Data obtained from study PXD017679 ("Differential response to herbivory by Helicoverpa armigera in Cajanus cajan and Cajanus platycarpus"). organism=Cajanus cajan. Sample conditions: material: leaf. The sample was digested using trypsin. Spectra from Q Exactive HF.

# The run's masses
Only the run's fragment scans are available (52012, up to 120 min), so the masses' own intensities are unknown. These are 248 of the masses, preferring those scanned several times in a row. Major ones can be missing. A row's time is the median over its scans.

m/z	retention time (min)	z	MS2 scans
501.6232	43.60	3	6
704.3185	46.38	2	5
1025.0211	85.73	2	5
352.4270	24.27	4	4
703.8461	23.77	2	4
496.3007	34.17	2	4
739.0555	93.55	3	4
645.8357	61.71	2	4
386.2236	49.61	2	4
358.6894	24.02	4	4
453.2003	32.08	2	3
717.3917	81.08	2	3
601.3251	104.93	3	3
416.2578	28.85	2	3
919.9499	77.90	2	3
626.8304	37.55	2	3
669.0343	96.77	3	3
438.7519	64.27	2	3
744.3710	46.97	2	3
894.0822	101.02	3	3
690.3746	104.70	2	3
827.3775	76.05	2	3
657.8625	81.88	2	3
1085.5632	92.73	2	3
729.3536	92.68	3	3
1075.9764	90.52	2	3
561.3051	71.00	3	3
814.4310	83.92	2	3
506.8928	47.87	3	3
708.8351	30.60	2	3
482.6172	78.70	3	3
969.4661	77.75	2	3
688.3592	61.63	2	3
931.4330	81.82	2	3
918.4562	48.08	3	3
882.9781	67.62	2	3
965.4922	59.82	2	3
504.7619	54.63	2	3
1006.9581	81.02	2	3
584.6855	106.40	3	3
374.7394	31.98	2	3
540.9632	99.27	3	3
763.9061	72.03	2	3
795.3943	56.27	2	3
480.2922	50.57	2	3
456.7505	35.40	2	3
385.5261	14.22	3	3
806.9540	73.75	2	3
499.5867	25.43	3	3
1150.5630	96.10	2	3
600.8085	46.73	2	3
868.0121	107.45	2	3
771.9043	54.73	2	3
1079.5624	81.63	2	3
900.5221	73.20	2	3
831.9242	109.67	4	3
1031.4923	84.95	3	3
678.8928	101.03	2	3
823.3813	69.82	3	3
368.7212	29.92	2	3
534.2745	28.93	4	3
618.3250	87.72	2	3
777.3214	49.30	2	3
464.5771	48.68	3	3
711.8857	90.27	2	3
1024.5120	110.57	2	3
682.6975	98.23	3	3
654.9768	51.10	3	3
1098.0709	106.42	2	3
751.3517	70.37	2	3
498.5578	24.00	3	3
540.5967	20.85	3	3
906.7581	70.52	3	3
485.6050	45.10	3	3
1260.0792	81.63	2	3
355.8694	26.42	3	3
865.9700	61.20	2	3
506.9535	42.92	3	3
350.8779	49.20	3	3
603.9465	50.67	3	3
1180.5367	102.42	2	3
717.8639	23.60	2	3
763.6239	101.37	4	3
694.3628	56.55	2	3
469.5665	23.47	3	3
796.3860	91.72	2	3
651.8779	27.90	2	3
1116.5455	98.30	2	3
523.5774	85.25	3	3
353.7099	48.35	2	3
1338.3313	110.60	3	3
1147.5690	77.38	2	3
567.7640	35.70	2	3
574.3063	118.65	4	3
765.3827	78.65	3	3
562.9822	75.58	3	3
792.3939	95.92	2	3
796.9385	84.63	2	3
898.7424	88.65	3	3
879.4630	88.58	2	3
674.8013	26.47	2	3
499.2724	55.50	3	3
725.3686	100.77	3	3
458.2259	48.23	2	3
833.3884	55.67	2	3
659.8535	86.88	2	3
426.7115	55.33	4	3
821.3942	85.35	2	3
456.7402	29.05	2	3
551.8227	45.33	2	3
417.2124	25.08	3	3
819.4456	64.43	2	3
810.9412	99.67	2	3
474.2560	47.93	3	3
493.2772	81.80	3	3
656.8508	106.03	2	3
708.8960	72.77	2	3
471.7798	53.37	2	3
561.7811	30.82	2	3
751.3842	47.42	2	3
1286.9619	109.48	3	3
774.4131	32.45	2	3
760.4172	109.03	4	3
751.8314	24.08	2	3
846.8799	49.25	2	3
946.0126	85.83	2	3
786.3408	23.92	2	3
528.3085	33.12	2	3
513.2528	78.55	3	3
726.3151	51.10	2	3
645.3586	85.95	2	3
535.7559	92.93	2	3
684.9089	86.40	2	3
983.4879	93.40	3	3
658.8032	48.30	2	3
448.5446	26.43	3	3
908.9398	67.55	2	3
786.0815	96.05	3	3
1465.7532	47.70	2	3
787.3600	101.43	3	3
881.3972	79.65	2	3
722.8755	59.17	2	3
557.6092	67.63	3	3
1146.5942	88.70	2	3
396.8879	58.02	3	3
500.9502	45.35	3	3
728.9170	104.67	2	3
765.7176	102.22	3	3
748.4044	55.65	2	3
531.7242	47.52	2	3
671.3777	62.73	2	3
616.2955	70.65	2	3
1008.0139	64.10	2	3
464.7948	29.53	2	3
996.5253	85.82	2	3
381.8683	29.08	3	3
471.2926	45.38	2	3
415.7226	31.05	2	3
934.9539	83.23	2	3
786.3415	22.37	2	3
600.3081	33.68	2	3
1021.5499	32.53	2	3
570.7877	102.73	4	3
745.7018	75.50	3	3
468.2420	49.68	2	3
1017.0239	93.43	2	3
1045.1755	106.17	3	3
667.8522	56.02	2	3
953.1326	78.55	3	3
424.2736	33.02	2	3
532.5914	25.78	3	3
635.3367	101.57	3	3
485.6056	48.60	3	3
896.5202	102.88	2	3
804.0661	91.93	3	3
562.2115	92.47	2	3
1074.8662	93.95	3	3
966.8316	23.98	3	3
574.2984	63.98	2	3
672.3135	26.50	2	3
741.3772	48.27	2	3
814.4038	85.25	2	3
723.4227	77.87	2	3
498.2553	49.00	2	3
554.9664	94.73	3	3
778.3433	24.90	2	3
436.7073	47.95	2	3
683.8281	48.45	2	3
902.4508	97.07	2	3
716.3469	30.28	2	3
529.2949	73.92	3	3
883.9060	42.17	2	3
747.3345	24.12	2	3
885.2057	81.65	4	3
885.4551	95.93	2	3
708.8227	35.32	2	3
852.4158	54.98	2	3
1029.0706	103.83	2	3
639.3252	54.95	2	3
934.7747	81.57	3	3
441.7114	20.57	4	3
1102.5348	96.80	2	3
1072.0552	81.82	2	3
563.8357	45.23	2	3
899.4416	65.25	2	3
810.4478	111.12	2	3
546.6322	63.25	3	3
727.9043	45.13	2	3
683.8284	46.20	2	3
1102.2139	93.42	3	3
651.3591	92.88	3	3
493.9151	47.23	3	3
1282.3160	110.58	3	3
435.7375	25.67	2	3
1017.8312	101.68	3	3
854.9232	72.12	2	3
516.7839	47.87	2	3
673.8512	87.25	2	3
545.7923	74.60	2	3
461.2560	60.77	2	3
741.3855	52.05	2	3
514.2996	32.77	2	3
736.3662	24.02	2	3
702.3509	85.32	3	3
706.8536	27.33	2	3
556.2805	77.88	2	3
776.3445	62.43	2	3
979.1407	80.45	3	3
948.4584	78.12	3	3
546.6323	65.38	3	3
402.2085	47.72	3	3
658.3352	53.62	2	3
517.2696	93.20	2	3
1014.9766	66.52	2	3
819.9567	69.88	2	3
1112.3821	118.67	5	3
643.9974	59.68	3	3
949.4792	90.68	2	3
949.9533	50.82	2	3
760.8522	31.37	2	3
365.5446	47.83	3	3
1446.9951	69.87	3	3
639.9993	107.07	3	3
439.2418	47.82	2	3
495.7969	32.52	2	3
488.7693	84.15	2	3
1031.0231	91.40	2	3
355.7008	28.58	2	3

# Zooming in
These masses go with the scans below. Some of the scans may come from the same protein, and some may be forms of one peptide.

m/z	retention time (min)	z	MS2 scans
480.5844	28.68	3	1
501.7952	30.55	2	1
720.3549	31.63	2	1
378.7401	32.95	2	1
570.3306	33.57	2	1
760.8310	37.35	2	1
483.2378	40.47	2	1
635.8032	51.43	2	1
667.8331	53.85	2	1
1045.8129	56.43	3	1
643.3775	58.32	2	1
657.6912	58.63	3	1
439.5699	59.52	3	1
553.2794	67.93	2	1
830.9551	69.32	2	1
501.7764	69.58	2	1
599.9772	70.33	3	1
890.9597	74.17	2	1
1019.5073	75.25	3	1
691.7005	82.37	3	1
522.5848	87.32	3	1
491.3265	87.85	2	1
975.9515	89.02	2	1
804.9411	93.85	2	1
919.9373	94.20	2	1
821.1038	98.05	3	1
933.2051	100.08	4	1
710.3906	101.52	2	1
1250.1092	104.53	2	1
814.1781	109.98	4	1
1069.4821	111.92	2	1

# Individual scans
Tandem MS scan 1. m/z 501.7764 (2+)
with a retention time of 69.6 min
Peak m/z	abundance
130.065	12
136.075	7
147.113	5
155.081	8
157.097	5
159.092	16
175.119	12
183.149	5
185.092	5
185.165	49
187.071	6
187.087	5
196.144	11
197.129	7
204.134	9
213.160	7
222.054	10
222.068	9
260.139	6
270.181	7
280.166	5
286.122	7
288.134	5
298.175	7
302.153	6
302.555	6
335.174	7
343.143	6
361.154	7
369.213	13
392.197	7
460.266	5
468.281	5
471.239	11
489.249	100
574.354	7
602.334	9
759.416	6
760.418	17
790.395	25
Putative peptide: VIGMIPGMGK (99%)
Labelled peaks: y1 at 147.113, PG internal at 155.081, a2 at 185.165, y2 at 204.134, b2 at 213.160, b3 at 270.181, PGM internal at 286.122, IGM internal at 302.153, y3 at 335.174, PGMG internal at 343.143, y4 at 392.197, y5 at 489.249, y6 at 602.334, y8 at 790.395

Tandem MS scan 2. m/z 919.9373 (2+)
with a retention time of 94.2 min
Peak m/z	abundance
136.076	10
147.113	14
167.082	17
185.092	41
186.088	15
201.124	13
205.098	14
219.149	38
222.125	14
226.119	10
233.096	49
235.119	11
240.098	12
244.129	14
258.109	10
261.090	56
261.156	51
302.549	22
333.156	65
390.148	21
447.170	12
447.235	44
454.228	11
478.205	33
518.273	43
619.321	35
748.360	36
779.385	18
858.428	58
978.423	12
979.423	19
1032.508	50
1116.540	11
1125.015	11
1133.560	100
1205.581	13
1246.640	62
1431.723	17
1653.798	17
Putative peptide: EMFGQLTNGLETAWNK (99%)
Labelled peaks: y1 at 147.113, GQ internal at 186.088, FG internal at 205.098, a2 at 233.096, y2-NH3 at 244.129, b2 at 261.090, y2 at 261.156, FGQ internal at 333.156, b3-H2O at 390.148, b4-H2O at 447.170, y3 at 447.235, y4 at 518.273, y5 at 619.321, y6 at 748.360, y9 at 1032.508, y10-NH3 at 1116.540, y10 at 1133.560, y11 at 1246.640, y13 at 1431.723

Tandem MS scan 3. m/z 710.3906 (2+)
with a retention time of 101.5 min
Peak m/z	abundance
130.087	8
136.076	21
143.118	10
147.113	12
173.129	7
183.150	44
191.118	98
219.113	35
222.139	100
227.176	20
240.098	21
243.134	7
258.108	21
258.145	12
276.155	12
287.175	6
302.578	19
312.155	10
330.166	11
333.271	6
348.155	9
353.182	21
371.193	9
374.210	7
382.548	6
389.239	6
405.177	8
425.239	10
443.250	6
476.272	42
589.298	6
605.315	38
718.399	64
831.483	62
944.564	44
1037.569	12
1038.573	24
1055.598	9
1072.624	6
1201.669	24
Putative peptide: AFEQLLIESLEK (99%)
Labelled peaks: y1-NH3 at 130.087, y1 at 147.113, a2 at 191.118, b2 at 219.113, LL internal at 227.176, EQ-H2O internal at 240.098, IE internal at 243.134, EQ internal at 258.108, y2-H2O at 258.145, y2 at 276.155, IES-H2O internal at 312.155, IES internal at 330.166, b3 at 348.155, EQL-H2O internal at 353.182, EQL internal at 371.193, y3 at 389.239, FEQ internal at 405.177, LIES internal at 443.250, y4 at 476.272, b5 at 589.298, y5 at 605.315, y6 at 718.399, y7 at 831.483, y8 at 944.564, y9-NH3 at 1055.598, y9 at 1072.624, y10 at 1201.669

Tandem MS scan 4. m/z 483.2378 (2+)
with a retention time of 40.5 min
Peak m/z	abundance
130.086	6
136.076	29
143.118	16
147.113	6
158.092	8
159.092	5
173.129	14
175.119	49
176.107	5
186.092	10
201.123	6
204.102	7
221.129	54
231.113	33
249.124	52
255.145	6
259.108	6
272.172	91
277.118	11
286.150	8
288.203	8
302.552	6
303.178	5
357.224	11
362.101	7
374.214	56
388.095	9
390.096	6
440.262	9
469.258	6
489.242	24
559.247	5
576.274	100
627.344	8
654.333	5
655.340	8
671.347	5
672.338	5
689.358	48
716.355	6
Putative peptide: EFLSDAQR (99%)
Labelled peaks: y1-NH3 at 158.092, LS-CO internal at 173.129, y1 at 175.119, LS internal at 201.123, a2 at 249.124, b2-H2O at 259.108, b2 at 277.118, y2-NH3 at 286.150, y2 at 303.178, y3 at 374.214, y4 at 489.242, y5-NH3 at 559.247, y5 at 576.274, y6-H2O at 671.347, y6-NH3 at 672.338, y6 at 689.358

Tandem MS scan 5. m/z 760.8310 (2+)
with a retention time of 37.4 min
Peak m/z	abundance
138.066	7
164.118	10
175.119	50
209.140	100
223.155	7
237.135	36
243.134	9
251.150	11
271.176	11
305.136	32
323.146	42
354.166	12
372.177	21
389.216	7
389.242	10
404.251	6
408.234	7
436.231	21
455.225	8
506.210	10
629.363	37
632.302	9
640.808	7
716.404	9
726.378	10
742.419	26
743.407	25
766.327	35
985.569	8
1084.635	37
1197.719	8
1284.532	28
Putative peptide: HVPEEYPYKDDE (75%)
Labelled peaks: a2 at 209.140, b2 at 237.135, PYK internal at 389.216, y4 at 506.210, y6 at 766.327, y10 at 1284.532

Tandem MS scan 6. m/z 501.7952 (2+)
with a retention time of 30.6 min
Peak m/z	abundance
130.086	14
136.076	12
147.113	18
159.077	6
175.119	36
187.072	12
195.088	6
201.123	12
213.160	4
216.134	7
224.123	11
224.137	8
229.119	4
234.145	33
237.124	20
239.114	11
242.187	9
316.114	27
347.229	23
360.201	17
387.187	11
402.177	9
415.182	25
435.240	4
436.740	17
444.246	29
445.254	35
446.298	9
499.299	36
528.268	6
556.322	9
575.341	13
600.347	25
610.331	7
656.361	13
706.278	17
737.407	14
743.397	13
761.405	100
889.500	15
Putative peptide: LKGEEVLSK (99%)
Labelled peaks: y1-NH3 at 130.086, y1 at 147.113, GE-CO internal at 159.077, GE internal at 187.072, LS internal at 201.123, VL internal at 213.160, y2-H2O at 216.134, EV internal at 229.119, y2 at 234.145, b2 at 242.187, GEE internal at 316.114, y3 at 347.229, GEEV internal at 415.182, y8-NH3++ at 436.740, y8++ at 445.254, y4 at 446.298, y5 at 575.341, b6 at 656.361, y7-H2O at 743.397, y7 at 761.405, y8 at 889.500

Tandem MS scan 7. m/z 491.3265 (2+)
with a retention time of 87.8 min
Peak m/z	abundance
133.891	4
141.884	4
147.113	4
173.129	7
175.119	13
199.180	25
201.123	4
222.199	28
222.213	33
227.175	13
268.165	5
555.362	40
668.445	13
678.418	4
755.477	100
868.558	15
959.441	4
Putative peptide: ILSIGPLLR (99%)
Labelled peaks: LS-CO internal at 173.129, y1 at 175.119, a2 at 199.180, LS internal at 201.123, b2 at 227.175, IGP internal at 268.165, y5 at 555.362, y6 at 668.445, y7 at 755.477, y8 at 868.558

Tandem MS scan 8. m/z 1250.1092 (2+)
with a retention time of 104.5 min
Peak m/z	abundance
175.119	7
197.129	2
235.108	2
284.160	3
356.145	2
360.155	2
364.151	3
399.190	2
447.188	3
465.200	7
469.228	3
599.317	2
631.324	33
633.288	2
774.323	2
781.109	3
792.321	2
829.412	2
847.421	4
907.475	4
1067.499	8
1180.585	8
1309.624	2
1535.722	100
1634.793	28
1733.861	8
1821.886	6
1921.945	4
Putative peptide: no peptide assigned

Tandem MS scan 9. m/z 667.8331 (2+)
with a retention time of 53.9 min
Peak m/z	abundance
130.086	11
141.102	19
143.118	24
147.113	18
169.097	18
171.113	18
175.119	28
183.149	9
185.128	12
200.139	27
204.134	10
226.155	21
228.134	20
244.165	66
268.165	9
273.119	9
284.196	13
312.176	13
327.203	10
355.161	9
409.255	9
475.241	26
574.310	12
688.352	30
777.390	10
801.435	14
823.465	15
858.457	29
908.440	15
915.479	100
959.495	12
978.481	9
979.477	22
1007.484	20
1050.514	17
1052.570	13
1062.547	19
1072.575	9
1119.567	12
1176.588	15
Putative peptide: ASGGFGGLNVYHR (99%)
Labelled peaks: y1 at 175.119, GGL internal at 228.134, b4 at 273.119, y2 at 312.176, LNV internal at 327.203, y3 at 475.241, y4 at 574.310, y5 at 688.352, y6 at 801.435, y7 at 858.457, y8 at 915.479, y9 at 1062.547, y10 at 1119.567, y11 at 1176.588

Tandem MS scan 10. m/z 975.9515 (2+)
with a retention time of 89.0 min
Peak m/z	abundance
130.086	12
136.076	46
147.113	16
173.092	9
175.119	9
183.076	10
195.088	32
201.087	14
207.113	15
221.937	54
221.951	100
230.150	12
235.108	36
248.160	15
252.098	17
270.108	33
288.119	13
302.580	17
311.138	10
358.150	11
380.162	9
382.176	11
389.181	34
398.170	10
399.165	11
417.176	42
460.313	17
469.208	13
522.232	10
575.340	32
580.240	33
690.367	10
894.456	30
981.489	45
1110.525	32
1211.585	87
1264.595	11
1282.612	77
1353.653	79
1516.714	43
Putative peptide: EASFYAATESGFDDLVTK (99%)
Labelled peaks: y1-NH3 at 130.086, immonium Y at 136.076, y1 at 147.113, a2 at 173.092, b2-H2O at 183.076, b2 at 201.087, SF-CO internal at 207.113, y2-H2O at 230.150, SF internal at 235.108, y2 at 248.160, b3-H2O at 270.108, b3 at 288.119, FY internal at 311.138, SFY-H2O internal at 380.162, FYA internal at 382.176, SFY internal at 398.170, b4-H2O at 417.176, y4 at 460.313, ASFY internal at 469.208, y5 at 575.340, b5-H2O at 580.240, y6 at 690.367, y8 at 894.456, y9 at 981.489, y10 at 1110.525, y11 at 1211.585, y12-H2O at 1264.595, y12 at 1282.612, y13 at 1353.653, y14 at 1516.714

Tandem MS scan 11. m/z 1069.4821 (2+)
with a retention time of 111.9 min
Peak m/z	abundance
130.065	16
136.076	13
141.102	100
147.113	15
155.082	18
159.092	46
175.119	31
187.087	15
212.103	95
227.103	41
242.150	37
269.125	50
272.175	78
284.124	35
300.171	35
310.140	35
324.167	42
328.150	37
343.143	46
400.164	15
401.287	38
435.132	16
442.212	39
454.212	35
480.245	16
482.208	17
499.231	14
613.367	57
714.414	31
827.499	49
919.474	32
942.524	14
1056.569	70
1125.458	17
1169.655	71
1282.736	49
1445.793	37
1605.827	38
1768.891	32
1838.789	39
Putative peptide: unassigned
Several fragments fit a peptide of similar m/z: IQQYC(cam)YLLNDLTPDLLR/2 at m/z 1069.55, with y1 at 175.119, b2 at 242.150, y3 at 401.287, y5 at 613.367, y6 at 714.414, y7 at 827.499, y8 at 942.524, y9 at 1056.569, y10 at 1169.655, y11 at 1282.736, y12 at 1445.793, y13 at 1605.827, y14 at 1768.891

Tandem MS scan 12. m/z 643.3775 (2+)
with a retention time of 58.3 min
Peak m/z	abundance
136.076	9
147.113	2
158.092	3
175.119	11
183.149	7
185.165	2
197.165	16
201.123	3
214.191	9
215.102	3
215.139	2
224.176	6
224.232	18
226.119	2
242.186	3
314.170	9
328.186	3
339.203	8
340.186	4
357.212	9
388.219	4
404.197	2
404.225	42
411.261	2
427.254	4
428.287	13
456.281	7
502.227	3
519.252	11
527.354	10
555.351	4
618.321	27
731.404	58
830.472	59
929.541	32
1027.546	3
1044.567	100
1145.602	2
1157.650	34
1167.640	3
Putative peptide: KIDVVIVDTAGR (99%)
Labelled peaks: y1-NH3 at 158.092, y1 at 175.119, a2 at 214.191, DV internal at 215.102, b2-H2O at 224.176, b2 at 242.186, DVV internal at 314.170, IDV internal at 328.186, b3-H2O at 339.203, b3-NH3 at 340.186, b3 at 357.212, y4 at 404.225, IDVV internal at 427.254, a4 at 428.287, b4 at 456.281, y5-NH3 at 502.227, y5 at 519.252, a5 at 527.354, b5 at 555.351, y6 at 618.321, y7 at 731.404, y8 at 830.472, y9 at 929.541, y10-NH3 at 1027.546, y10 at 1044.567, y11 at 1157.650

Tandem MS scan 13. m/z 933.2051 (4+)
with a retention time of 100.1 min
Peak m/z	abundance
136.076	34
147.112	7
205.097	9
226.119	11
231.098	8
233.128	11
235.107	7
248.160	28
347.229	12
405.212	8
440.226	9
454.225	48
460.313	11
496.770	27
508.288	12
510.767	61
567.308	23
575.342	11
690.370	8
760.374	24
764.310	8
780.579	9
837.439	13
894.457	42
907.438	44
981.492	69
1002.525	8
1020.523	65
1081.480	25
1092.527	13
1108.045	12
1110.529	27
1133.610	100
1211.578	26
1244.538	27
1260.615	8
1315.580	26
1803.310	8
Compared with scan 10, the neutral mass is about 1778.90 Da heavier. The peaks in common include that scan's y2, y4, y5, y6, y8, y9, y10 and y11.
Putative peptide: GTLHVHDFIIPYEEKEASFYAATESGFDDLVTK (99%)
Labelled peaks: immonium Y at 136.076, y1 at 147.112, GF internal at 205.097, TE internal at 231.098, SF internal at 235.107, y2 at 248.160, y3 at 347.229, b8++ at 454.225, y4 at 460.313, b5 at 508.288, b9++ at 510.767, b10++ at 567.308, y5 at 575.342, y6 at 690.370, b7 at 760.374, y7 at 837.439, y8 at 894.457, b8 at 907.438, y9 at 981.492, b9-H2O at 1002.525, b9 at 1020.523, y10-H2O at 1092.527, y10 at 1110.529, b10 at 1133.610, y11 at 1211.578

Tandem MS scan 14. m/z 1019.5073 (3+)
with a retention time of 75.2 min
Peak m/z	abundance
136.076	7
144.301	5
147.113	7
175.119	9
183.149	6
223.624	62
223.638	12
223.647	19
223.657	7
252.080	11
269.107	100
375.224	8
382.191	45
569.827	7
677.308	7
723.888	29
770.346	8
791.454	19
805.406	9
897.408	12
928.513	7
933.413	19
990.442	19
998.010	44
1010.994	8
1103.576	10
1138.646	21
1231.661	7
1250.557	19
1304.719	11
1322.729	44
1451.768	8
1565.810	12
Putative peptide: MHLSATEYGPYLQNEPSPLHTTTIVEK (99%)
Labelled peaks: immonium Y at 136.076, y1 at 147.113, b2 at 269.107, y3 at 375.224, b3 at 382.191, y10++ at 569.827, b7 at 770.346, y7 at 791.454, y8 at 928.513, b8 at 933.413, b9 at 990.442, y10 at 1138.646, b11 at 1250.557, y12-H2O at 1304.719, y12 at 1322.729, y13 at 1451.768, y14 at 1565.810

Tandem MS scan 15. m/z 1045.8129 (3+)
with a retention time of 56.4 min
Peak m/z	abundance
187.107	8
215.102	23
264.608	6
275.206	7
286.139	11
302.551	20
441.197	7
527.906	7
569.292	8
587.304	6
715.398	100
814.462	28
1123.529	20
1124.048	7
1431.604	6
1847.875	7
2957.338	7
Putative peptide: VDATSSSENPSAAASTDQNEEMVVPEVDKK (60%)
Labelled peaks: a2 at 187.107, b2 at 215.102, y2 at 275.206, b3 at 286.139, PEVD internal at 441.197, PEVDK internal at 569.292, y10++ at 587.304, y6 at 715.398, y7 at 814.462, y16 at 1847.875

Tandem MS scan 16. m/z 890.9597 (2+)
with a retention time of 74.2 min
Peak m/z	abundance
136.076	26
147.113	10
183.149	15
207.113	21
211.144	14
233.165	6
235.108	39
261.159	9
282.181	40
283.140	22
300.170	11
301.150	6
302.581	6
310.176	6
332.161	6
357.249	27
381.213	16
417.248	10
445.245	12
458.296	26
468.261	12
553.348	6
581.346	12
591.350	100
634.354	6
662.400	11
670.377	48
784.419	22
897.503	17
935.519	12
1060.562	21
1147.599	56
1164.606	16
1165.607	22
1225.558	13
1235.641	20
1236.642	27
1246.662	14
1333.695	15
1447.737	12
Putative peptide: YAVNSVSYLNPDTPLK (99%)
Labelled peaks: immonium Y at 136.076, y1 at 147.113, PL-CO internal at 183.149, a2 at 207.113, PL internal at 211.144, b2 at 235.108, VNS-H2O internal at 283.140, VNS internal at 301.150, y3 at 357.249, y4 at 458.296, y6 at 670.377, y7 at 784.419, y8 at 897.503, y9 at 1060.562, y10 at 1147.599, y11 at 1246.662, y12 at 1333.695, y13 at 1447.737

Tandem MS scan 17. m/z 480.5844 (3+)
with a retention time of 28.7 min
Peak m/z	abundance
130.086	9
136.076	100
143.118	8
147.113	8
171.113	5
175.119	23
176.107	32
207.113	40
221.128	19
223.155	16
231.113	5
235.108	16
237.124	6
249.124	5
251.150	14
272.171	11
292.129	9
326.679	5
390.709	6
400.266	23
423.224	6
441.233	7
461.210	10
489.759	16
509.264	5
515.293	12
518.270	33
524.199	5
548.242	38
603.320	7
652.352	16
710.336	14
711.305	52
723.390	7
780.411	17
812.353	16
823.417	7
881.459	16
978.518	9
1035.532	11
Putative peptide: none found

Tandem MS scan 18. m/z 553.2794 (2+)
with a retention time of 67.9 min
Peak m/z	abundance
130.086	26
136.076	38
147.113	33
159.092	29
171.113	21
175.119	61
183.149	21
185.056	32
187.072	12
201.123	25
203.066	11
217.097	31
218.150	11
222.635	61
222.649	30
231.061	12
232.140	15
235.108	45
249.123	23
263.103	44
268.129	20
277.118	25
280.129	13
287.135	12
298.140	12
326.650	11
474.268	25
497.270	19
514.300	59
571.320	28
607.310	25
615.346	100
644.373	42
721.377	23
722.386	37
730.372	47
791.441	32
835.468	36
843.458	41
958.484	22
Putative peptide: FDLDTPIER (99%)
Labelled peaks: y1 at 175.119, a2 at 235.108, b2 at 263.103, y2-NH3 at 287.135, y4-NH3 at 497.270, y4 at 514.300, y5 at 615.346, y6 at 730.372, y7 at 843.458, y8 at 958.484

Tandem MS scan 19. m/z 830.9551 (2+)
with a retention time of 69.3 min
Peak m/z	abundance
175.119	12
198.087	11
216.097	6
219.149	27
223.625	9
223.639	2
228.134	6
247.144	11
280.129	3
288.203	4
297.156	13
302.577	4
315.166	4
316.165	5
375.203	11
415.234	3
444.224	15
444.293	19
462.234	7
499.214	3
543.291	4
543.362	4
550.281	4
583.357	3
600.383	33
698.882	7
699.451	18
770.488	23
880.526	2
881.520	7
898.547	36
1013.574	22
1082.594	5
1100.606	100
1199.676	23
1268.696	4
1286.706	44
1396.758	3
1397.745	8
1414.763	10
Putative peptide: FVQSVSDQAVGVGVIR (99%)
Labelled peaks: y1 at 175.119, QS-H2O internal at 198.087, QS internal at 216.097, a2 at 219.149, VQ internal at 228.134, b2 at 247.144, y2 at 288.203, VQS-H2O internal at 297.156, VQS internal at 315.166, b3 at 375.203, b4-H2O at 444.224, y4 at 444.293, b4 at 462.234, b5-H2O at 543.291, y5 at 543.362, y6-NH3 at 583.357, y6 at 600.383, y14-H2O++ at 698.882, y7 at 699.451, y8 at 770.488, y9-NH3 at 881.520, y9 at 898.547, y10 at 1013.574, y11-H2O at 1082.594, y11 at 1100.606, y12 at 1199.676, y13-H2O at 1268.696, y13 at 1286.706, y14-H2O at 1396.758, y14-NH3 at 1397.745, y14 at 1414.763

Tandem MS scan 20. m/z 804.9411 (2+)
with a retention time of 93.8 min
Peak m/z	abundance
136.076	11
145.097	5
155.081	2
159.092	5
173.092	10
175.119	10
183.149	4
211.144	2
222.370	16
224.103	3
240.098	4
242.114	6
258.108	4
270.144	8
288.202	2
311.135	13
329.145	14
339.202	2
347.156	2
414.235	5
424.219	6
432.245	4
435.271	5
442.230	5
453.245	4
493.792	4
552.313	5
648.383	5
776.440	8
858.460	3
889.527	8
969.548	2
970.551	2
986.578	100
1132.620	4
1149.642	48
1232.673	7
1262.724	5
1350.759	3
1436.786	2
Putative peptide: none found

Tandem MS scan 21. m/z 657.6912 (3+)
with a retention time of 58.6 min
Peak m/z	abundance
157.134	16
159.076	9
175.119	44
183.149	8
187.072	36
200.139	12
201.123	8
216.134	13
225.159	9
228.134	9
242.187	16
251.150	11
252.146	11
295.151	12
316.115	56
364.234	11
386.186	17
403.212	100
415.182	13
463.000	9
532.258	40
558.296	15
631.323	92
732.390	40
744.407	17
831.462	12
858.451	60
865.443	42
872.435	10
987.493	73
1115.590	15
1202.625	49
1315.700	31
Against scan 6, the neutral mass is about 968.48 Da heavier. Recurring here: scan 6's b2. Moved by the same mass: scan 6's y1 to 1115.590 (y9 here), y2 to 1202.625 (y10 here), y3 to 1315.700 (y11 here).
Putative peptide: LKGEEVLSKENIVEPMR (99%)
Labelled peaks: GE-CO internal at 159.076, y1 at 175.119, GE internal at 187.072, NI-CO internal at 200.139, LS internal at 201.123, SK internal at 216.134, b2-NH3 at 225.159, NI internal at 228.134, b2 at 242.187, GEE internal at 316.115, y3-NH3 at 386.186, y3 at 403.212, GEEV internal at 415.182, y4 at 532.258, y9++ at 558.296, y5 at 631.323, y6 at 744.407, y7 at 858.451, y15++ at 865.443, y8 at 987.493, y9 at 1115.590, y10 at 1202.625, y11 at 1315.700

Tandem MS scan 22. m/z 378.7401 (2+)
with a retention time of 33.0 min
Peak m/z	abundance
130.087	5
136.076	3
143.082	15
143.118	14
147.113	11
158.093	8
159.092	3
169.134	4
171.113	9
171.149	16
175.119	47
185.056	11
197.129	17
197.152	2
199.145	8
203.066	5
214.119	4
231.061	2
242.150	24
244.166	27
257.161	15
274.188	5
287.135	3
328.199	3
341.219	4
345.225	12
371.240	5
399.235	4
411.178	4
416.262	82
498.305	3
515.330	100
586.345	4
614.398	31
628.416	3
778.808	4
Putative peptide: AAVVAAVR (99%)
Labelled peaks: b2 at 143.082, AV-CO internal at 143.118, y1-NH3 at 158.093, AV internal at 171.113, VV-CO internal at 171.149, y1 at 175.119, VV internal at 199.145, b3 at 242.150, y2-NH3 at 257.161, y2 at 274.188, y3-NH3 at 328.199, b4 at 341.219, y3 at 345.225, y4-NH3 at 399.235, y4 at 416.262, y5-NH3 at 498.305, y5 at 515.330, y6 at 614.398

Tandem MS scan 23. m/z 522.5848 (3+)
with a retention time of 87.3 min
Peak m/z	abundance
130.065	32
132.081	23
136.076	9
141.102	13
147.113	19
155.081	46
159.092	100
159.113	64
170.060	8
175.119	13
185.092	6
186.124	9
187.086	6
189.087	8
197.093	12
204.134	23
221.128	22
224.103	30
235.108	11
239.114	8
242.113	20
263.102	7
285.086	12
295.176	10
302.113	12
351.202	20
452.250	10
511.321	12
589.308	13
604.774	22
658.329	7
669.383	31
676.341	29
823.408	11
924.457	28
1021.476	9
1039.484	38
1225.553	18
Putative peptide: GPSVWDTFSHTFGK (99%)
Labelled peaks: y1 at 147.113, b2 at 155.081, immonium W at 159.092, PS internal at 185.092, y2-H2O at 186.124, y2 at 204.134, b3-H2O at 224.103, FS internal at 235.108, HT internal at 239.114, b3 at 242.113, WD internal at 302.113, y3 at 351.202, y4 at 452.250, y5 at 589.308, y10-NH3++ at 604.774, y6-H2O at 658.329, y6 at 676.341, y7 at 823.408, y8 at 924.457, y9-H2O at 1021.476, y9 at 1039.484, y10 at 1225.553

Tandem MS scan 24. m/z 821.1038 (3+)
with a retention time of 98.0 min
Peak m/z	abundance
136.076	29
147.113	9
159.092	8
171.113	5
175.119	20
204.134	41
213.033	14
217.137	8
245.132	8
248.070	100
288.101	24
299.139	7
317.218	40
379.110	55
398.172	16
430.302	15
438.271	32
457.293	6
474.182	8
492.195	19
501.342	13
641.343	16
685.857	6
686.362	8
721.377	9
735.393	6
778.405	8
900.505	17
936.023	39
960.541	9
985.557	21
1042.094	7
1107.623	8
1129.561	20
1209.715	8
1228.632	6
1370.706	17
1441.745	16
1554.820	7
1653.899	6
Putative peptide: SC(cam)MLVAGDVYRPAAIDQLAILGK (99%)
Labelled peaks: immonium Y at 136.076, y1 at 147.113, VA internal at 171.113, y2 at 204.134, ML-CO internal at 217.137, ML internal at 245.132, b2 at 248.070, y3 at 317.218, b3 at 379.110, y4 at 430.302, b4-H2O at 474.182, b4 at 492.195, y5 at 501.342, y17++ at 900.505, y18++ at 936.023, y19++ at 985.557, y20++ at 1042.094, y21++ at 1107.623, y12 at 1209.715

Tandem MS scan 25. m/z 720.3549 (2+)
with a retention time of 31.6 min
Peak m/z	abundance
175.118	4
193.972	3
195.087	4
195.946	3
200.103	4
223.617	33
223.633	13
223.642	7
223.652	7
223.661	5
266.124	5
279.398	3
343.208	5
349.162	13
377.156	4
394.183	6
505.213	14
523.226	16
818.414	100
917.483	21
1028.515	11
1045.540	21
Putative peptide: EAGHQVPSYQPAR (90%)
Labelled peaks: y1 at 175.118, GH internal at 195.087, HQ internal at 266.124, y3 at 343.208, b4-H2O at 377.156, AGHQ internal at 394.183, b5-H2O at 505.213, b5 at 523.226, y7 at 818.414, y8 at 917.483, y9-NH3 at 1028.515, y9 at 1045.540

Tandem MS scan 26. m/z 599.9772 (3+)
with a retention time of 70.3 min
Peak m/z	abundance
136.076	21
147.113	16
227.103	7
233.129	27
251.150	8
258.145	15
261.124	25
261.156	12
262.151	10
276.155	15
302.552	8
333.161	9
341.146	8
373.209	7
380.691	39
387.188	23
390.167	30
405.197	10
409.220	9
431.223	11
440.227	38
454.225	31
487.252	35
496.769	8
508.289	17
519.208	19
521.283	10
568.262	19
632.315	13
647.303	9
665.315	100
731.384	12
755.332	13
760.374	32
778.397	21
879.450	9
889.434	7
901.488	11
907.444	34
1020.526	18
Compared with scan 13, the neutral mass is about 1931.88 Da lighter. Shared peaks include scan 13's b5, b7, b8, b8++, b9 and y1.
Putative peptide: GTLHVHDFIIPYEEK (99%)
Labelled peaks: immonium Y at 136.076, y1 at 147.113, PY-CO internal at 233.129, LH internal at 251.150, y2-H2O at 258.145, PY internal at 261.124, y2 at 276.155, y5++ at 333.161, b7++ at 380.691, y3-H2O at 387.188, PYE internal at 390.167, y3 at 405.197, b4 at 409.220, b8++ at 454.225, b5 at 508.289, PYEE internal at 519.208, y4 at 568.262, y5-H2O at 647.303, y5 at 665.315, b7 at 760.374, y6 at 778.397, a8 at 879.450, b8-H2O at 889.434, b8 at 907.444, b9 at 1020.526

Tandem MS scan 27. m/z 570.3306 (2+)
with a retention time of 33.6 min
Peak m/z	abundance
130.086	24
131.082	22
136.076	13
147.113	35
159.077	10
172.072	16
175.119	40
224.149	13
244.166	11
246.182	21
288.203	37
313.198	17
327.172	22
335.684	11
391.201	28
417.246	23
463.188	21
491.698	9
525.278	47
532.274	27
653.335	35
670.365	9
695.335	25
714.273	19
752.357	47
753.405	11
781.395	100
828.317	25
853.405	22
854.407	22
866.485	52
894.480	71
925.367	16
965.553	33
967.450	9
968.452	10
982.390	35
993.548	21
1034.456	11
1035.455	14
Putative peptide: GVRPDQQLVK (99%)
Labelled peaks: y1-NH3 at 130.086, y1 at 147.113, y2 at 246.182, b3 at 313.198, b6++ at 327.172, b7++ at 391.201, b5 at 525.278, b6 at 653.335, a7 at 753.405, b7 at 781.395, a8 at 866.485, b8 at 894.480, y8-H2O at 965.553, b9 at 993.548
Likely co-fragmented peptide: NGNTGYDEIR/2 at m/z 569.76, with b2 at 172.072, y1 at 175.119, y2 at 288.203, y3 at 417.246, y4 at 532.274, y5 at 695.335, y6 at 752.357, y7 at 853.405, y8 at 967.450

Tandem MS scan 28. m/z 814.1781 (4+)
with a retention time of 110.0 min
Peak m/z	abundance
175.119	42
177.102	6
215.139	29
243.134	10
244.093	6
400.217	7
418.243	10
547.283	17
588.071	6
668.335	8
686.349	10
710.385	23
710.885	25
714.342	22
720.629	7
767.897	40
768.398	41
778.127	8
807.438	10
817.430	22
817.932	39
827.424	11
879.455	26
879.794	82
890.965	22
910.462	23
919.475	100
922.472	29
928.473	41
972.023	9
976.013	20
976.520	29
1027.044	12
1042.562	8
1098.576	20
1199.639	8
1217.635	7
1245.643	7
Putative peptide: no reliable match

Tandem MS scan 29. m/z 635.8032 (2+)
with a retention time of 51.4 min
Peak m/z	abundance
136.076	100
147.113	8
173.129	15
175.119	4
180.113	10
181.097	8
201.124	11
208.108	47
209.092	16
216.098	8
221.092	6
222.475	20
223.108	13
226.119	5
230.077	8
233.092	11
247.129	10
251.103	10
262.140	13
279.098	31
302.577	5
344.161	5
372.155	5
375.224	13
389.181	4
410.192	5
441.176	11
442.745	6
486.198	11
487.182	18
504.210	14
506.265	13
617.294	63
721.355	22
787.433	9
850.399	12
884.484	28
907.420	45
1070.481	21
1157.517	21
Putative peptide: LSYGESQMLDK (99%)
Labelled peaks: immonium Y at 136.076, y1 at 147.113, a2 at 173.129, b2 at 201.124, SQ internal at 216.098, YG internal at 221.092, SY-CO internal at 223.108, SY-H2O internal at 233.092, SY internal at 251.103, y2 at 262.140, y3 at 375.224, y4 at 506.265, y5-NH3 at 617.294, y6 at 721.355, y7 at 850.399, y8 at 907.420, y9 at 1070.481, y10 at 1157.517

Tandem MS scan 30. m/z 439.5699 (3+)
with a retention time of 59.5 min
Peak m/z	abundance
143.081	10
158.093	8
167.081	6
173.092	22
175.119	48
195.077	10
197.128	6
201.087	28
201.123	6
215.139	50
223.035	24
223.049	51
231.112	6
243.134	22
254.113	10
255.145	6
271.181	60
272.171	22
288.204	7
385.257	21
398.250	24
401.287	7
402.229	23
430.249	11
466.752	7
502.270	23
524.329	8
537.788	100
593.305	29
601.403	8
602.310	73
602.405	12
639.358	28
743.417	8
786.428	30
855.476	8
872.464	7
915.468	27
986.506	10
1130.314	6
Putative peptide: IEAAEFDRLPR (99%)
Labelled peaks: AA internal at 143.081, y1-NH3 at 158.093, EA-CO internal at 173.092, y1 at 175.119, EA internal at 201.087, a2 at 215.139, b2 at 243.134, y2-NH3 at 255.145, y4++ at 271.181, y2 at 272.171, y3 at 385.257, y6++ at 402.229, y7++ at 466.752, y8++ at 502.270, y4-NH3 at 524.329, y9++ at 537.788, y10-H2O++ at 593.305, y10++ at 602.310, y5-NH3 at 639.358, y6-NH3 at 786.428, y7-NH3 at 915.468, y8-NH3 at 986.506

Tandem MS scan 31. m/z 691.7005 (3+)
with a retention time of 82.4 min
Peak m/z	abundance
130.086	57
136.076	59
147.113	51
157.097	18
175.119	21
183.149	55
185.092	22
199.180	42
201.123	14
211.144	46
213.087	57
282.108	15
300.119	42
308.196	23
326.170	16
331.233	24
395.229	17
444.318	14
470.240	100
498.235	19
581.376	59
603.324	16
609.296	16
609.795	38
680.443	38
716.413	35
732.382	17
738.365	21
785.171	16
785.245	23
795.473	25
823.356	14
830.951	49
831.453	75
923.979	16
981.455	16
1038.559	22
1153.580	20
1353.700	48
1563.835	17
Putative peptide: LPDSPPISLDDQDVHIALK (99%)
Labelled peaks: y1-NH3 at 130.086, y1 at 147.113, SP-CO internal at 157.097, a2 at 183.149, SP internal at 185.092, IS internal at 201.123, b2 at 211.144, PD internal at 213.087, PDS-H2O internal at 282.108, PDS internal at 300.119, PPI internal at 308.196, b3 at 326.170, y3 at 331.233, SPPI internal at 395.229, y4 at 444.318, y5 at 581.376, y6 at 680.443, y7 at 795.473, y15++ at 830.951, y15++ iso1 at 831.453, y9 at 1038.559, y10 at 1153.580, y12 at 1353.700, y14 at 1563.835

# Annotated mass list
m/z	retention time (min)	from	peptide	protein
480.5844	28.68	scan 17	unknown	-
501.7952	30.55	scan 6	LKGEEVLSK	signal-recognition-particle GTPase (A0A151TVS0)
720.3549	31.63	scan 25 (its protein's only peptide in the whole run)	EAGHQVPSYQPAR	Carboxypeptidase (A0A151TLM7) (rests on one peptide)
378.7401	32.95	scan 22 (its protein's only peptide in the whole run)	AAVVAAVR	Zinc finger CCCH domain-containing protein 32 (A0A151TWQ7) (rests on one peptide)
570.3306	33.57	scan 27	GVRPDQQLVK	signal-recognition-particle GTPase (A0A151TVS0)
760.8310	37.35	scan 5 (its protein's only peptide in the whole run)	HVPEEYPYKDDE (uncertain)	Trafficking protein particle complex subunit 3 (A0A151SKP9), if the peptide is right (rests on one peptide)
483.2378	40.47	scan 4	EFLSDAQR	Oxidoreductase At4g09670 family (A0A151SX49)
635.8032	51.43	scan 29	LSYGESQMLDK	V-type proton ATPase subunit (A0A151TQD0)
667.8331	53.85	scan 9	ASGGFGGLNVYHR	L-ascorbate oxidase isogeny (A0A151THZ2)
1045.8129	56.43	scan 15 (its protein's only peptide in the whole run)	VDATSSSENPSAAASTDQNEEMVVPEVDKK (uncertain)	UBX domain-containing protein 1 (A0A151SMW6), if the peptide is right (rests on one peptide)
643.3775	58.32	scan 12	KIDVVIVDTAGR	signal-recognition-particle GTPase (A0A151TVS0)
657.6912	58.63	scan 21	LKGEEVLSKENIVEPMR	signal-recognition-particle GTPase (A0A151TVS0)
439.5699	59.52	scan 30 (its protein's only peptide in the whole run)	IEAAEFDRLPR	Actin patches distal protein 1 (A0A151U2G5) (rests on one peptide)
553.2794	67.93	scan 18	FDLDTPIER	Nuclear pore complex protein Nup205 family (A0A151TNB9)
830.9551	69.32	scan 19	FVQSVSDQAVGVGVIR	signal-recognition-particle GTPase (A0A151TVS0)
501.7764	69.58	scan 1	VIGMIPGMGK	signal-recognition-particle GTPase (A0A151TVS0)
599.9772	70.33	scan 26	GTLHVHDFIIPYEEK	Oxidoreductase At4g09670 family (A0A151SX49)
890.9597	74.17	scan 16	YAVNSVSYLNPDTPLK	L-ascorbate oxidase isogeny (A0A151THZ2)
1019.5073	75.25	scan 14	MHLSATEYGPYLQNEPSPLHTTTIVEK	V-type proton ATPase subunit (A0A151TQD0)
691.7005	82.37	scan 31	LPDSPPISLDDQDVHIALK	Nuclear pore complex protein Nup205 family (A0A151TNB9)
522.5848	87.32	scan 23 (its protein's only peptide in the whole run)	GPSVWDTFSHTFGK	Beta-glucosidase 6 (A0A151UAQ5) (rests on one peptide)
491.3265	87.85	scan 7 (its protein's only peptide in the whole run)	ILSIGPLLR	Cytokinin-O-glucosyltransferase 2 (A0A151RG90) (rests on one peptide)
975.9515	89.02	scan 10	EASFYAATESGFDDLVTK	Oxidoreductase At4g09670 family (A0A151SX49)
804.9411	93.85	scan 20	unknown	-
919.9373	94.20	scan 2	EMFGQLTNGLETAWNK	signal-recognition-particle GTPase (A0A151TVS0)
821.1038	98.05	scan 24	SC(cam)MLVAGDVYRPAAIDQLAILGK	signal-recognition-particle GTPase (A0A151TVS0)
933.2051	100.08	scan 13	GTLHVHDFIIPYEEKEASFYAATESGFDDLVTK	Oxidoreductase At4g09670 family (A0A151SX49)
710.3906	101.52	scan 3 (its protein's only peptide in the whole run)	AFEQLLIESLEK	Potassium transporter 23 (A0A151SJC2) (rests on one peptide)
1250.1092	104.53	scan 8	unknown	-
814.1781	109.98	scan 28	unknown	-
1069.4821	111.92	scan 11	unknown	-

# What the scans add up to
- Scans 1, 2, 6, 12, 19, 21, 24 and 27: 8 peptides of signal-recognition-particle GTPase (KK1_010379, A0A151TVS0). These scans cover residues 75-107, 126-151, 205-227, 257-268 and 423-432 of its 563 residues.
- Scans 4, 10, 13 and 26: 4 peptides of Oxidoreductase At4g09670 family (KK1_014804, A0A151SX49). These scans cover residues 17-24 and 133-165 of its 236 residues.
- Scans 9 and 16: 2 peptides of L-ascorbate oxidase isogeny (KK1_012976, A0A151THZ2). These scans cover residues 136-148 and 367-382 of its 540 residues.
- Scans 14 and 29: 2 peptides of V-type proton ATPase subunit (KK1_008474, A0A151TQD0). These scans cover residues 47-73 and 281-291 of its 351 residues.
- Scans 18 and 31: 2 peptides of Nuclear pore complex protein Nup205 family (KK1_022186, A0A151TNB9). These scans cover residues 64-82 and 963-971 of its 1927 residues.